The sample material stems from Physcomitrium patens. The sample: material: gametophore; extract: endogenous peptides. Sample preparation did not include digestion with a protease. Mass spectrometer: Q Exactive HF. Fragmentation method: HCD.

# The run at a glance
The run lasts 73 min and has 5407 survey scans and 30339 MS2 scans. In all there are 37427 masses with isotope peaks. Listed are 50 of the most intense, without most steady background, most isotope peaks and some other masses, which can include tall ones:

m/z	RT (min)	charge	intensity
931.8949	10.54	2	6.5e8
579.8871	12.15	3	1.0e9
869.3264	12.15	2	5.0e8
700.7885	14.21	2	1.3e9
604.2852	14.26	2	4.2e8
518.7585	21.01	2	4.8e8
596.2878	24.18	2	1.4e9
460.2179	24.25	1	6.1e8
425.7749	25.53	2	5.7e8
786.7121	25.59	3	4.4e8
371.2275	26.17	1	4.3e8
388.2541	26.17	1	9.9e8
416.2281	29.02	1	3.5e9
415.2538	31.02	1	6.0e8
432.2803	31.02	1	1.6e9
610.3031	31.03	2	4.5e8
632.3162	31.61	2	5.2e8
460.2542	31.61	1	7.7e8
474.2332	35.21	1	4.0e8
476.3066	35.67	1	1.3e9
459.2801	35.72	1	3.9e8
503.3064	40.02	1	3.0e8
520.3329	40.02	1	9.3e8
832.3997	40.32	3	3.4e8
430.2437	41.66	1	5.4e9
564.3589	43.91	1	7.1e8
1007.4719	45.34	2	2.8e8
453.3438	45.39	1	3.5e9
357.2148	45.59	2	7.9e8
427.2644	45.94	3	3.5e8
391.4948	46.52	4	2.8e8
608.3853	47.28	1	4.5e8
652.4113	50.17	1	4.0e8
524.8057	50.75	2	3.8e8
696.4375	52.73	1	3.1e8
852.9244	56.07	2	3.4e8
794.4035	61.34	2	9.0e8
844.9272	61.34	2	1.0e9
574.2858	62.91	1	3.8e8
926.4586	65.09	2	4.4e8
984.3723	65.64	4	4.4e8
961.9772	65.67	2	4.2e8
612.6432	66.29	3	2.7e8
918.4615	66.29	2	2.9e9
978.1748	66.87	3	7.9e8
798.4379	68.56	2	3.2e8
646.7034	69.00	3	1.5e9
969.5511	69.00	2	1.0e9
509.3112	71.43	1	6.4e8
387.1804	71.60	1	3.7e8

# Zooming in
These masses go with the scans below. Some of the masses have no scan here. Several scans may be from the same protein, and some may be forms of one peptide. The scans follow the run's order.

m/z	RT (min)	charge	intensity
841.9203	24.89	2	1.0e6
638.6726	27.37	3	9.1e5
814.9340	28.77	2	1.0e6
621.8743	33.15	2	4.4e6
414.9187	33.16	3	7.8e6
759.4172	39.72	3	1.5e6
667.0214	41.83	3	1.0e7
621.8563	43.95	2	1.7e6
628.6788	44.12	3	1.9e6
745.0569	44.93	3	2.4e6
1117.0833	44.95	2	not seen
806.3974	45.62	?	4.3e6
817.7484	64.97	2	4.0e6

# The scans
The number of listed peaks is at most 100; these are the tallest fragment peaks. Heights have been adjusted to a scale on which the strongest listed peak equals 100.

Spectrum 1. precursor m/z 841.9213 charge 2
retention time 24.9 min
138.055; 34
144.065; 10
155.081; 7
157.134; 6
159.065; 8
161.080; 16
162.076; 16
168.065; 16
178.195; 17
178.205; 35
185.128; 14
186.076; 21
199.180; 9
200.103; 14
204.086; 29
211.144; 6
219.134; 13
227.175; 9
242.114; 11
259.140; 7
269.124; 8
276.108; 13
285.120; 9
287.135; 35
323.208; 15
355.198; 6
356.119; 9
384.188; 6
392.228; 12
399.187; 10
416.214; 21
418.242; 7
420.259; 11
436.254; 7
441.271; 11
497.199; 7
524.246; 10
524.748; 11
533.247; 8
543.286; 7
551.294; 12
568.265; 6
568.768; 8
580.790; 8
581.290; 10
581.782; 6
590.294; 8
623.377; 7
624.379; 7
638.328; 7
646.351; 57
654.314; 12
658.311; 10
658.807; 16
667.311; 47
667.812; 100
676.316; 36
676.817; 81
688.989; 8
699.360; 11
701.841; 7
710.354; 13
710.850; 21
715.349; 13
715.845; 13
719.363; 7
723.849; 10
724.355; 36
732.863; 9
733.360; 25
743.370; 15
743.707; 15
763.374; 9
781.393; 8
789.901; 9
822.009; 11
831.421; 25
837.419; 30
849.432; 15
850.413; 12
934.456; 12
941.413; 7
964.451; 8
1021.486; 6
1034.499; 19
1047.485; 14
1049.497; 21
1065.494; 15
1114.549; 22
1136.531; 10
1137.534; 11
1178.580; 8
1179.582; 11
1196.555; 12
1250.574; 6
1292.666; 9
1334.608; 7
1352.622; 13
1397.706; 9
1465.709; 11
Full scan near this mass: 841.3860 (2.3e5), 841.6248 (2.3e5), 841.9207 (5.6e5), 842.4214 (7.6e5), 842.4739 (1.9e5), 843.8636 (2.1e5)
Rank 1: GAASPPKGGNPDSNTLIS (0.99)
Protein: Phosphoribulokinase (LOC112274401, A0A2K1IRY3)
Labelled peaks: 200.103 -> b_3+; 219.134 -> y_2+; 259.140 -> a_4+; 269.124 -> b_4-H2O+; 287.135 -> b_4+; 323.208 -> internal PPK; 384.188 -> b_5+; 416.214 -> internal SNTL; 551.294 -> internal PPKGGN; 568.768 -> b_13++; 667.311 -> b_15-H2O++; 676.316 -> b_15++; 723.849 -> b_16-H2O++; 732.863 -> b_16++; 733.360 -> y_15-H2O++; 837.419 -> b_10+; 1049.497 -> b_12+; 1136.531 -> b_13+; 1137.534 -> b_13+ 13C; 1250.574 -> b_14+; 1334.608 -> b_15-NH3+; 1465.709 -> y_15-H2O+

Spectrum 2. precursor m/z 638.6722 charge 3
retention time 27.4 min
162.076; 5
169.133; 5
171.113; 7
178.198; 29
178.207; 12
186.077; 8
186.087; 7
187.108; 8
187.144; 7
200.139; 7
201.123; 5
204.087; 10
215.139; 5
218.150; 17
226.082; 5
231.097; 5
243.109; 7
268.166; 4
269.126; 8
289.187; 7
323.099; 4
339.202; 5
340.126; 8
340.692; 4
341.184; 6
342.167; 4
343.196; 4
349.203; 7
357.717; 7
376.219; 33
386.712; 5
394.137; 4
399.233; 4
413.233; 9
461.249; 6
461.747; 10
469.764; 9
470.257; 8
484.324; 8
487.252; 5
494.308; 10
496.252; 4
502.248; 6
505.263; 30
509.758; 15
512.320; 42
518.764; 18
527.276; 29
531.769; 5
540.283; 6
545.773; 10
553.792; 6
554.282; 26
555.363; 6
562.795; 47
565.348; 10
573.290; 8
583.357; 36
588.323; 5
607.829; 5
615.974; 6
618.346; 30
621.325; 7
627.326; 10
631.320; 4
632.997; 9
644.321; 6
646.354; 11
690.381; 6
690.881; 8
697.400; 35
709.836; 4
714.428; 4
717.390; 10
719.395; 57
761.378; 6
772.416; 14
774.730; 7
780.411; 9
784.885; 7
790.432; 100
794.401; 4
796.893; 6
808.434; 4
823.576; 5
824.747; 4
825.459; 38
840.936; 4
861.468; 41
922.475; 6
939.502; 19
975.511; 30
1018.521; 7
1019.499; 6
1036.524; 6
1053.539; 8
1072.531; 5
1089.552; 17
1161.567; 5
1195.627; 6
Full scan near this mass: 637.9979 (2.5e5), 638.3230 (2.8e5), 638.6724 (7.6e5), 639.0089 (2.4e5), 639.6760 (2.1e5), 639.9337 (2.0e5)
Rank 1: ERILANQNNAATLESAKA (0.99)
Protein: Phosphoribulokinase (LOC112274401, A0A2K1IRY3)
Labelled peaks: 186.087 -> internal AN; 187.144 -> internal TL-CO; 200.139 -> y_2-H2O+; 201.123 -> y_2-NH3+; 215.139 -> internal TL; 218.150 -> y_2+; 243.109 -> internal NQ; 269.126 -> b_2-NH3+; 289.187 -> y_3+; 340.692 -> b_6-NH3++; 349.203 -> b_6++; 376.219 -> y_4+; 386.712 -> y_8-H2O++; 399.233 -> b_3+; 413.233 -> b_7++; 461.249 -> b_8-H2O++; 470.257 -> b_8++; 484.324 -> a_4+; 487.252 -> y_5-H2O+; 494.308 -> b_4-H2O+; 505.263 -> y_5+; 512.320 -> b_4+; 518.764 -> b_9-NH3++; 527.276 -> b_9++; 553.792 -> b_10-H2O++; 554.282 -> b_10-NH3++; 555.363 -> a_5+; 562.795 -> b_10++; 565.348 -> b_5-H2O+; 583.357 -> b_5+; 618.346 -> y_6+; 632.997 -> prec-NH3+++; 697.400 -> b_6+; 719.395 -> y_7+; 772.416 -> y_8-H2O+; 790.432 -> y_8+; 808.434 -> b_7-NH3+; 825.459 -> b_7+; 861.468 -> y_9+; 922.475 -> b_8-NH3+; 939.502 -> b_8+; 975.511 -> y_10+; 1036.524 -> b_9-NH3+; 1053.539 -> b_9+; 1072.531 -> y_11-NH3+; 1089.552 -> y_11+; 1195.627 -> b_11+

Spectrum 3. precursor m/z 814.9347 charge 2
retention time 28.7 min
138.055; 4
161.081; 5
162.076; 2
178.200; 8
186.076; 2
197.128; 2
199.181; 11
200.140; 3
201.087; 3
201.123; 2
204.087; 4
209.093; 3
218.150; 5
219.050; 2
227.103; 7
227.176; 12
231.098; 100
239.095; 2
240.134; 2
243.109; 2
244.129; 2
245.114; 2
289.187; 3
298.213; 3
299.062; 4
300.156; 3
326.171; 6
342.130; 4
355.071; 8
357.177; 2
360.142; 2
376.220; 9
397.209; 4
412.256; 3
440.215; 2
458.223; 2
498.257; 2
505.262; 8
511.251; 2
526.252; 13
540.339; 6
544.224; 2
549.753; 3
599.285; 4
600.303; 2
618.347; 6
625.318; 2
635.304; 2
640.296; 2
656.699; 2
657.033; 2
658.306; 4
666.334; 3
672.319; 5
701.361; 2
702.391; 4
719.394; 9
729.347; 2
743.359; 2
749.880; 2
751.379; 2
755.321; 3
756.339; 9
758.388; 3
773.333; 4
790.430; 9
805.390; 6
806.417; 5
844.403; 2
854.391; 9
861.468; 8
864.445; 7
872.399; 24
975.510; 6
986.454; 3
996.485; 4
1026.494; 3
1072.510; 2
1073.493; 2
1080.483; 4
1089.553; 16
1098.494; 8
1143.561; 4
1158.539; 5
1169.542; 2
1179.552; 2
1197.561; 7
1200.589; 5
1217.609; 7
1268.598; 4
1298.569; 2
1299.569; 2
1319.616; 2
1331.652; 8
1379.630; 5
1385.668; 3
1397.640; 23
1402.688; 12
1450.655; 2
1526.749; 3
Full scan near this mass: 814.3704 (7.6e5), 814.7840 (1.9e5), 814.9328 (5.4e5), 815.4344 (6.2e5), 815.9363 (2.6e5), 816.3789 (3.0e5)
Against scan 2, the neutral mass is about 285.14 Da lighter. The peaks in common include that scan's y_4+, y_5+, y_6+, y_7+, y_8+, y_9+, y_10+ and y_11+. Moved by the same mass: that scan's b_4+ to 227.176 (b_2+ here), b_5+ to 298.213 (b_3+ here), b_6+ to 412.256 (b_4+ here).
Rank 1: ILANQNNAATLESAKA (0.99)
Protein: Phosphoribulokinase (LOC112274401, A0A2K1IRY3)
Labelled peaks: 199.181 -> a_2+; 200.140 -> y_2-H2O+; 201.123 -> y_2-NH3+; 218.150 -> y_2+; 227.176 -> b_2+; 244.129 -> internal AAT; 289.187 -> y_3+; 298.213 -> b_3+; 376.220 -> y_4+; 412.256 -> b_4+; 505.262 -> y_5+; 600.303 -> y_12-H2O++; 618.347 -> y_6+; 666.334 -> y_13++; 719.394 -> y_7+; 749.880 -> y_15-NH3++; 751.379 -> b_7-NH3+; 758.388 -> y_15++; 790.430 -> y_8+; 806.417 -> prec-NH3++; 861.468 -> y_9+; 975.510 -> y_10+; 1089.553 -> y_11+; 1200.589 -> y_12-NH3+; 1217.609 -> y_12+; 1331.652 -> y_13+; 1385.668 -> y_14-NH3+; 1402.688 -> y_14+

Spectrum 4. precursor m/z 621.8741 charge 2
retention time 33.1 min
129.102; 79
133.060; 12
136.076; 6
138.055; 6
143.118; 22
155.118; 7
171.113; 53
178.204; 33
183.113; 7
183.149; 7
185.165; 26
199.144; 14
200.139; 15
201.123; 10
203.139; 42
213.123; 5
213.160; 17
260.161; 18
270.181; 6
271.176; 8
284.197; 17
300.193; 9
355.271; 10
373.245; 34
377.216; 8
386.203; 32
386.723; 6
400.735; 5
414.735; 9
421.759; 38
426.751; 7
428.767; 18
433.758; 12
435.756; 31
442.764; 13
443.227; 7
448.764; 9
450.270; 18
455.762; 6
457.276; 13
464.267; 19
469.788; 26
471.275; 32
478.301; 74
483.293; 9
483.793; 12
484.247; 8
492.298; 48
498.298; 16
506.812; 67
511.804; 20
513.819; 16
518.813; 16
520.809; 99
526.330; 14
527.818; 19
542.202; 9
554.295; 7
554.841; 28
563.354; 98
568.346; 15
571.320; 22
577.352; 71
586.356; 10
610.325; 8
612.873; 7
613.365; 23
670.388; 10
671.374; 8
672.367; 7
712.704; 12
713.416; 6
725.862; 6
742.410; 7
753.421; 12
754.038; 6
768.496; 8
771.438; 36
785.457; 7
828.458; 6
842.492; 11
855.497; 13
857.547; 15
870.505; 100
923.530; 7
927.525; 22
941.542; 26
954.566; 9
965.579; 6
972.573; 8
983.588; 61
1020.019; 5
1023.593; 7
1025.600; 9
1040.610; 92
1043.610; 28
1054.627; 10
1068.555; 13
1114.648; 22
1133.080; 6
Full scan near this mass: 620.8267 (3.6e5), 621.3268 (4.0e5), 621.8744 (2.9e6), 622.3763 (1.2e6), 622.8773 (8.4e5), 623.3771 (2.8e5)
Rank 1: KAADGKTVVIGLA (0.99)
Protein: Phosphoribulokinase (LOC112274401, A0A2K1IRY3)
Labelled peaks: 143.118 -> internal IG-CO; 171.113 -> internal IG; 183.113 -> b_2-NH3+; 185.165 -> internal VI-CO; 199.144 -> internal VV; 200.139 -> b_2+; 201.123 -> internal TV; 203.139 -> y_2+; 213.160 -> internal VI; 260.161 -> y_3+; 270.181 -> internal VIG; 271.176 -> b_3+; 284.197 -> internal IGL; 300.193 -> internal TVV; 373.245 -> y_4+; 377.216 -> b_8-H2O++; 386.203 -> b_4+; 426.751 -> b_9-H2O++; 435.756 -> b_9++; 443.227 -> b_5+; 483.293 -> b_10-H2O++; 492.298 -> b_10++; 511.804 -> b_11-H2O++; 520.809 -> b_11++; 554.295 -> b_6-NH3+; 568.346 -> b_12-H2O++; 571.320 -> b_6+; 577.352 -> b_12++; 612.873 -> prec-H2O++; 613.365 -> prec-NH3++; 672.367 -> b_7+; 753.421 -> b_8-H2O+; 771.438 -> b_8+; 857.547 -> y_9+; 870.505 -> b_9+; 954.566 -> y_10-H2O+; 965.579 -> b_10-H2O+; 972.573 -> y_10+; 983.588 -> b_10+; 1023.593 -> b_11-NH3+; 1025.600 -> y_11-H2O+; 1040.610 -> b_11+; 1043.610 -> y_11+; 1114.648 -> y_12+

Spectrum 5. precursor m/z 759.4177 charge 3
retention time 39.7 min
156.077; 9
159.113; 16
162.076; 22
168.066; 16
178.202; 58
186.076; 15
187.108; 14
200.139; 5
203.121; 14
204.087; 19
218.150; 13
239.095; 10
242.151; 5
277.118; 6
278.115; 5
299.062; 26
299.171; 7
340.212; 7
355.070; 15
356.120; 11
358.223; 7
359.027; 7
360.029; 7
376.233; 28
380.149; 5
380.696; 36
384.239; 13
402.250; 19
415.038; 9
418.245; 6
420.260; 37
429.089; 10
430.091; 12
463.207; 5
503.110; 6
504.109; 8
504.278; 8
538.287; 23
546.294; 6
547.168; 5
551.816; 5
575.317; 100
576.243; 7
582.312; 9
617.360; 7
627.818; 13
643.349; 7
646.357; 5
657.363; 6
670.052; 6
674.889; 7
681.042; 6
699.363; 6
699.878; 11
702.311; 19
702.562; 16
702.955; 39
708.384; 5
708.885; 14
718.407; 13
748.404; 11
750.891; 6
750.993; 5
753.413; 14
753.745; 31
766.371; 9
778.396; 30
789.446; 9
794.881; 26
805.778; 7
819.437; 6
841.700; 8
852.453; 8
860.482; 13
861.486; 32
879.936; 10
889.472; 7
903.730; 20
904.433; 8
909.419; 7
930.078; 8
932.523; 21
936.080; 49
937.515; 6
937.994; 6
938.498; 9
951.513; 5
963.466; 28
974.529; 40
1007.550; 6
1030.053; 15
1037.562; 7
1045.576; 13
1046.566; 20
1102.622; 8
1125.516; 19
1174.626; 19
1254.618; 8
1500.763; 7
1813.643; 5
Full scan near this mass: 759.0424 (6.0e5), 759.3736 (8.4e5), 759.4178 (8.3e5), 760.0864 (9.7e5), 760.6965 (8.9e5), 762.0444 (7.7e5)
Rank 1: SVYERILANQKNAATLQSAKA (0.99)
Protein: a variant or close relative of Phosphoribulokinase (LOC112274401, A0A2K1IRY3)
Labelled peaks: 159.113 -> a_2+; 187.108 -> b_2+; 200.139 -> y_2-H2O+; 218.150 -> y_2+; 299.171 -> internal LAN; 504.278 -> y_5+; 551.816 -> y_11++; 617.360 -> y_6+; 643.349 -> b_11-NH3++; 699.878 -> b_12-H2O++; 708.384 -> y_14++; 708.885 -> b_12++; 718.407 -> y_7+; 748.404 -> b_6+; 753.413 -> prec-H2O+++; 753.745 -> prec-NH3+++; 789.446 -> y_8+; 860.482 -> y_9+; 861.486 -> b_7+; 932.523 -> b_8+; 974.529 -> y_10+; 1030.053 -> b_19++; 1045.576 -> y_19++; 1046.566 -> b_9+; 1102.622 -> y_11+; 1174.626 -> b_10+

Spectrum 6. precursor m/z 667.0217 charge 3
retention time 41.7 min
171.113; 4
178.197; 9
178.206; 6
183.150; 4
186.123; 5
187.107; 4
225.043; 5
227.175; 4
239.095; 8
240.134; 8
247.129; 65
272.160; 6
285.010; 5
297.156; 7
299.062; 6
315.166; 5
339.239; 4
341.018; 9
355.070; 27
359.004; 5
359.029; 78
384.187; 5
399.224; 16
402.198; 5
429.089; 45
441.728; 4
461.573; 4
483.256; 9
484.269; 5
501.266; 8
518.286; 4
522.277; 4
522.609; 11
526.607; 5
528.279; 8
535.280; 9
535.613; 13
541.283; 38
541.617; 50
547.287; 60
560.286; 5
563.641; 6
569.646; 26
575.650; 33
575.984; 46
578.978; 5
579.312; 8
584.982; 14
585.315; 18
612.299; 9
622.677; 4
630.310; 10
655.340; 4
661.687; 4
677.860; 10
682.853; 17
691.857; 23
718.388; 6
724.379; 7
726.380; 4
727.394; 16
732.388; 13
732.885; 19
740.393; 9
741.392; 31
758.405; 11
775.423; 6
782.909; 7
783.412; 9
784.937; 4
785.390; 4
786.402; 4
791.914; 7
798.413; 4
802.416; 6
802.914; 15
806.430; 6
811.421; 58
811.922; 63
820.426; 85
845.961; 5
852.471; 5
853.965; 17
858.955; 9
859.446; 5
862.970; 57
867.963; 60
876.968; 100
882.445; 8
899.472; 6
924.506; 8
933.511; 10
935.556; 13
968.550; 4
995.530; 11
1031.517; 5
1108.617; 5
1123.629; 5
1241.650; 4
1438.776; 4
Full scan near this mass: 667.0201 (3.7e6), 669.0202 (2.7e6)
Rank 1: EGKSVEKPIYNHVTGLLD (0.99)
Protein: Phosphoribulokinase (LOC112274401, A0A2K1IRY3)
Labelled peaks: 171.113 -> internal GL; 186.123 -> internal GK; 187.107 -> internal SV; 227.175 -> internal LL; 247.129 -> y_2+; 272.160 -> internal TGL; 297.156 -> b_3-H2O+; 315.166 -> b_3+; 339.239 -> internal KPI; 384.187 -> b_4-H2O+; 399.224 -> y_4-H2O+; 402.198 -> b_4+; 483.256 -> b_5-H2O+; 501.266 -> b_5+; 518.286 -> y_5+; 612.299 -> b_6-H2O+; 630.310 -> b_6+; 682.853 -> b_12-H2O++; 691.857 -> b_12++; 724.379 -> internal PIYNHV; 732.388 -> b_13-H2O++; 732.885 -> b_13-NH3++; 740.393 -> b_7-H2O+; 741.392 -> b_13++; 758.405 -> b_7+; 782.909 -> b_14-H2O++; 783.412 -> b_14-H2O++ 13C; 791.914 -> b_14++; 811.421 -> b_15-H2O++; 811.922 -> b_15-H2O++ 13C; 820.426 -> b_15++; 867.963 -> b_16-H2O++; 876.968 -> b_16++; 924.506 -> b_17-H2O++; 933.511 -> b_17++; 968.550 -> b_9+; 1031.517 -> y_9+; 1241.650 -> y_11+

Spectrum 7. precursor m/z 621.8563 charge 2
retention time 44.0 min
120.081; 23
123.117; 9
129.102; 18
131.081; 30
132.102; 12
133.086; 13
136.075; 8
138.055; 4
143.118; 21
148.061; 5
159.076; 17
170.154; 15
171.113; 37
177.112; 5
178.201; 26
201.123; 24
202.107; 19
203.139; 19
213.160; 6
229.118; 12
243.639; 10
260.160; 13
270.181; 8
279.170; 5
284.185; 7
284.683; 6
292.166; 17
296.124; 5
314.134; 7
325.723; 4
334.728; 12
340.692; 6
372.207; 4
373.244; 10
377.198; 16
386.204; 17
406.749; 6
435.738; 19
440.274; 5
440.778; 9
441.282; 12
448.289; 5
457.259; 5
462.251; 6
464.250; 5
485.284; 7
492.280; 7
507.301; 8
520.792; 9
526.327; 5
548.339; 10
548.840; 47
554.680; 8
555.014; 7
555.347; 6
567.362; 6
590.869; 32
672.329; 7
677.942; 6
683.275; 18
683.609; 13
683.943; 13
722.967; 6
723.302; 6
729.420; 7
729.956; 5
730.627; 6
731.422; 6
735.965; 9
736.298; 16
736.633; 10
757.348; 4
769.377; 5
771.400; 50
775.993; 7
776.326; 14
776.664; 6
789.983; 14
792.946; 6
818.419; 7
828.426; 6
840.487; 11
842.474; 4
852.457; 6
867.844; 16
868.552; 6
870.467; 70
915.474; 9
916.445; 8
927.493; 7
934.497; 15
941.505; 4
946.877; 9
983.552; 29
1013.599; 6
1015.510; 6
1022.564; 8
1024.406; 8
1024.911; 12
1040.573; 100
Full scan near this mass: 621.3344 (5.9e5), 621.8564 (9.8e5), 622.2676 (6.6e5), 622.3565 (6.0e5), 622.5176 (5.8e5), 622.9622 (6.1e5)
Rank 1: KAADGQTVVIGLA (0.95)
Protein: a variant or close relative of Phosphoribulokinase (LOC112274401, A0A2K1IRY3)
Labelled peaks: 203.139 -> y_2+; 260.160 -> y_3+; 270.181 -> internal VIG; 373.244 -> y_4+; 377.198 -> b_8-H2O++; 386.204 -> b_4+; 435.738 -> b_9++; 492.280 -> b_10++; 520.792 -> b_11++; 672.329 -> b_7+; 771.400 -> b_8+; 840.487 -> y_9-NH3+; 842.474 -> a_9+; 852.457 -> b_9-H2O+; 870.467 -> b_9+; 983.552 -> b_10+; 1022.564 -> b_11-H2O+; 1040.573 -> b_11+

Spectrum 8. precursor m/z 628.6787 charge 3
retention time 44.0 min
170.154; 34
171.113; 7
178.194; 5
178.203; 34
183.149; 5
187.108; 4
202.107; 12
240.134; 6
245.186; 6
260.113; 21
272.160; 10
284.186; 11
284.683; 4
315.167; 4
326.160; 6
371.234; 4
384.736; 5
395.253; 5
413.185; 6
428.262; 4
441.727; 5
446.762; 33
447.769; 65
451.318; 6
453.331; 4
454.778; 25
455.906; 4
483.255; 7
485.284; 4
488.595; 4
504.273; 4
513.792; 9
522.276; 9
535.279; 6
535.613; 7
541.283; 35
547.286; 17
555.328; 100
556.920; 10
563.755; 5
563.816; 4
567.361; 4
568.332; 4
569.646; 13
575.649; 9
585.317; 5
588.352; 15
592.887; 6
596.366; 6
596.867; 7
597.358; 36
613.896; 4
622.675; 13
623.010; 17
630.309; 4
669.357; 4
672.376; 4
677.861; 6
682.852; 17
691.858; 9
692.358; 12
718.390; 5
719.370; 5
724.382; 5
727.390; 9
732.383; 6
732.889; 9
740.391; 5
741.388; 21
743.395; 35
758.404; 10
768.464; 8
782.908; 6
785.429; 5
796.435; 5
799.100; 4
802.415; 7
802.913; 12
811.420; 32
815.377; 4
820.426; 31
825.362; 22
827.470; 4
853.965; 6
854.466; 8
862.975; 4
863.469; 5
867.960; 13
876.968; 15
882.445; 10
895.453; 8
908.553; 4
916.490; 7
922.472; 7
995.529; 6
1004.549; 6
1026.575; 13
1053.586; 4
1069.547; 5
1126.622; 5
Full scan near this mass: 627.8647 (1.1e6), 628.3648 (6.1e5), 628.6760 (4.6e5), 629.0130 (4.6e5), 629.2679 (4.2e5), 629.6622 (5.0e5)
Relative to scan 6, the neutral mass is about 115.03 Da lighter. The peaks in common include scan 6's b_3+, b_6+, b_7+, b_12++, b_13++, b_15++ and b_16++. Shifted by that mass: scan 6's y_9+ to 916.490 (y_8+ here), y_11+ to 1126.622 (y_10+ here).
Rank 1: EGKSVEKPIYNHVTGLL (0.99)
Protein: Phosphoribulokinase (LOC112274401, A0A2K1IRY3)
Labelled peaks: 245.186 -> y_2+; 272.160 -> internal TGL; 315.167 -> b_3+; 483.255 -> b_5-H2O+; 563.816 -> y_10++; 622.675 -> prec-H2O+++; 623.010 -> prec-H2O+++ 13C; 630.309 -> b_6+; 682.852 -> b_12-H2O++; 691.858 -> b_12++; 692.358 -> b_12++ 13C; 724.382 -> internal PIYNHV; 732.383 -> b_13-H2O++; 732.889 -> b_13-H2O++ 13C; 740.391 -> b_7-H2O+; 741.388 -> b_13++; 758.404 -> b_7+; 782.908 -> b_14-H2O++; 785.429 -> y_14++; 811.420 -> b_15-H2O++; 820.426 -> b_15++; 867.960 -> b_16-H2O++; 876.968 -> b_16++; 916.490 -> y_8+; 1126.622 -> y_10+

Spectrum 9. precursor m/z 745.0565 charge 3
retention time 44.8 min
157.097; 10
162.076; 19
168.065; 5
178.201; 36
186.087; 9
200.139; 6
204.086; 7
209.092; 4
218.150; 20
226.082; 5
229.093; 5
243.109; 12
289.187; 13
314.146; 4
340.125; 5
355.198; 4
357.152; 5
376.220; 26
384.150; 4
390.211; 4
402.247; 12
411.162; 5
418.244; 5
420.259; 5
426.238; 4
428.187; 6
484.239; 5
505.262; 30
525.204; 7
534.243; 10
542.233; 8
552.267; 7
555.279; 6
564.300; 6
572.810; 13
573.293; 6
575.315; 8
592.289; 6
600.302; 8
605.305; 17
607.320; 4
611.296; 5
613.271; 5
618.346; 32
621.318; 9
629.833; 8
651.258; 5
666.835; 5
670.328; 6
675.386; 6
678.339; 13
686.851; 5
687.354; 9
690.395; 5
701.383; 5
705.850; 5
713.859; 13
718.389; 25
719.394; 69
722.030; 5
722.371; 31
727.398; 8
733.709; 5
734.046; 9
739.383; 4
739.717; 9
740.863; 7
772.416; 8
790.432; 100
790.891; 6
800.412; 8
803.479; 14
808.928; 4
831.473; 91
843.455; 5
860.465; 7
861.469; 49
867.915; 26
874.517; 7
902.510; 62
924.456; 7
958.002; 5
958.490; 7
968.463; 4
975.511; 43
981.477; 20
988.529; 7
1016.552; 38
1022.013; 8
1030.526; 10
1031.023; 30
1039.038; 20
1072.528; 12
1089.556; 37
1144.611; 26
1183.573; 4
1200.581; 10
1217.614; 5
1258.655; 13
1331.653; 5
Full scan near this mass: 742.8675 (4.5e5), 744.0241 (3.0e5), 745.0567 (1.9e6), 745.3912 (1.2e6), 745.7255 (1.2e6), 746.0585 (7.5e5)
Relative to scan 2, the neutral mass is about 319.15 Da heavier. Shared peaks include that scan's y_4+, y_5+, y_6+, y_7+, y_8+, y_9+, y_10+ and y_11+. Moved by the same mass: scan 2's b_3+ to 718.389 (b_6+ here), b_4+ to 831.473 (b_7+ here), b_5+ to 902.510 (b_8+ here), b_6+ to 1016.552 (b_9+ here), b_7+ to 1144.611 (b_10+ here).
Rank 1: GVYERILANQNNAATLESAKA (0.99)
Protein: Phosphoribulokinase (LOC112274401, A0A2K1IRY3)
Labelled peaks: 157.097 -> b_2+; 186.087 -> internal AN; 200.139 -> y_2-H2O+; 218.150 -> y_2+; 229.093 -> internal NN; 243.109 -> internal NQ; 289.187 -> y_3+; 314.146 -> internal ANQ; 357.152 -> internal NQN; 376.220 -> y_4+; 428.187 -> internal ANQN; 505.262 -> y_5+; 564.300 -> b_10-NH3++; 572.810 -> b_10++; 600.302 -> y_12-H2O++; 605.305 -> b_5+; 618.346 -> y_6+; 621.318 -> b_11-NH3++; 629.833 -> b_11++; 678.339 -> b_12-NH3++; 686.851 -> b_12++; 690.395 -> a_6+; 701.383 -> y_7-H2O+; 713.859 -> b_13-NH3++; 718.389 -> b_6+; 719.394 -> y_7+; 722.371 -> b_13++; 739.383 -> prec-NH3+++; 739.717 -> prec-NH3+++ 13C; 772.416 -> y_8-H2O+; 790.432 -> y_8+; 803.479 -> a_7+; 831.473 -> b_7+; 843.455 -> y_9-H2O+; 861.469 -> y_9+; 874.517 -> a_8+; 902.510 -> b_8+; 958.490 -> y_10-NH3+; 975.511 -> y_10+; 1016.552 -> b_9+; 1030.526 -> y_19-NH3++; 1039.038 -> y_19++; 1072.528 -> y_11-NH3+; 1089.556 -> y_11+; 1144.611 -> b_10+; 1200.581 -> y_12-NH3+; 1217.614 -> y_12+; 1258.655 -> b_11+; 1331.653 -> y_13+

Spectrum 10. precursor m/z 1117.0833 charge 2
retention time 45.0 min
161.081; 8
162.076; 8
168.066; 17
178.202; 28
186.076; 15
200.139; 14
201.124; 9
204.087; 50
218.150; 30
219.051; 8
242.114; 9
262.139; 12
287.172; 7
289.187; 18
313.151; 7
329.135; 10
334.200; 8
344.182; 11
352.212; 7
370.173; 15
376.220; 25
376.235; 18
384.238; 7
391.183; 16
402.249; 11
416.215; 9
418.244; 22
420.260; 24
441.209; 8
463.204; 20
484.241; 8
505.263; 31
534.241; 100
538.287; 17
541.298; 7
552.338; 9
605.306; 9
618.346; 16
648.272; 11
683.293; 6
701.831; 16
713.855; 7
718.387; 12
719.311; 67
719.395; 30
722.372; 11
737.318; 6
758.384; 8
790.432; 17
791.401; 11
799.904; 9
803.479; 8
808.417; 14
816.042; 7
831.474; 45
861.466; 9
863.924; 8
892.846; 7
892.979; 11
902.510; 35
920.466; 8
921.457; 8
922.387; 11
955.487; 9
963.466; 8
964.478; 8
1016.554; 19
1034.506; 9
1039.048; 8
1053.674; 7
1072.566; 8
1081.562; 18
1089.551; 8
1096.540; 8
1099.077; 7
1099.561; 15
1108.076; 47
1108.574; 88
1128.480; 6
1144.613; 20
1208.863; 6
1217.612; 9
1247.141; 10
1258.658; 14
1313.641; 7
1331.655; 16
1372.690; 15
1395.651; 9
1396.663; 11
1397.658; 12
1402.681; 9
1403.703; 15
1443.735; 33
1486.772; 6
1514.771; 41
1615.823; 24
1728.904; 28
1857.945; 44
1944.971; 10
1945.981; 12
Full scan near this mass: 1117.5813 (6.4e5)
The same neutral mass as scan 9, at another charge and at about the same time. The peaks in common include scan 9's y_5+, y_6+, y_7+, y_8+, y_9+, y_11+, y_12+ and y_13+.
Rank 1: GVYERILANQNNAATLESAKA (0.99)
Protein: Phosphoribulokinase (LOC112274401, A0A2K1IRY3)
Labelled peaks: 200.139 -> y_2-H2O+; 201.124 -> y_2-NH3+; 218.150 -> y_2+; 287.172 -> internal SAK; 289.187 -> y_3+; 344.182 -> internal TLE; 376.220 -> y_4+; 416.215 -> internal ESAK; 505.263 -> y_5+; 605.306 -> b_5+; 618.346 -> y_6+; 713.855 -> b_13-NH3++; 718.387 -> b_6+; 719.395 -> y_7+; 722.372 -> b_13++; 790.432 -> y_8+; 799.904 -> b_15-NH3++; 803.479 -> a_7+; 808.417 -> b_15++; 831.474 -> b_7+; 861.466 -> y_9+; 892.979 -> y_17++; 902.510 -> b_8+; 920.466 -> b_17-H2O++; 964.478 -> b_18-NH3++; 1016.554 -> b_9+; 1072.566 -> b_20++; 1089.551 -> y_11+; 1108.076 -> prec-H2O++; 1108.574 -> prec-NH3++; 1144.613 -> b_10+; 1217.612 -> y_12+; 1258.658 -> b_11+; 1313.641 -> y_13-H2O+; 1331.655 -> y_13+; 1372.690 -> b_12+; 1402.681 -> y_14+; 1443.735 -> b_13+; 1486.772 -> a_14+; 1514.771 -> b_14+; 1615.823 -> b_15+; 1728.904 -> b_16+; 1857.945 -> b_17+; 1944.971 -> b_18+; 1945.981 -> b_18+ 13C

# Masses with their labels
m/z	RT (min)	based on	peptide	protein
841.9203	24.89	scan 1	GAASPPKGGNPDSNTLIS	Phosphoribulokinase (A0A2K1IRY3)
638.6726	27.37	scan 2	ERILANQNNAATLESAKA	Phosphoribulokinase (A0A2K1IRY3)
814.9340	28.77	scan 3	ILANQNNAATLESAKA	Phosphoribulokinase (A0A2K1IRY3)
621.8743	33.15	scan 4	KAADGKTVVIGLA	Phosphoribulokinase (A0A2K1IRY3)
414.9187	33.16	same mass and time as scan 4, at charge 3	KAADGKTVVIGLA	Phosphoribulokinase (A0A2K1IRY3)
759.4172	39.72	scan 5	SVYERILANQKNAATLQSAKA	a variant or close relative of Phosphoribulokinase (A0A2K1IRY3)
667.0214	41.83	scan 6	EGKSVEKPIYNHVTGLLD	Phosphoribulokinase (A0A2K1IRY3)
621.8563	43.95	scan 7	KAADGQTVVIGLA	a variant or close relative of Phosphoribulokinase (A0A2K1IRY3)
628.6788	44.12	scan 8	EGKSVEKPIYNHVTGLL	Phosphoribulokinase (A0A2K1IRY3)
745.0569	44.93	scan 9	GVYERILANQNNAATLESAKA	Phosphoribulokinase (A0A2K1IRY3)
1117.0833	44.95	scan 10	GVYERILANQNNAATLESAKA	Phosphoribulokinase (A0A2K1IRY3)
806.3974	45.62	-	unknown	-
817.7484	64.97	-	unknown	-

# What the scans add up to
- Scans 1, 2, 3, 4, 5, 6, 7, 8, 9 and 10: 9 peptides of Phosphoribulokinase (LOC112274401, A0A2K1IRY3) or of its close relatives.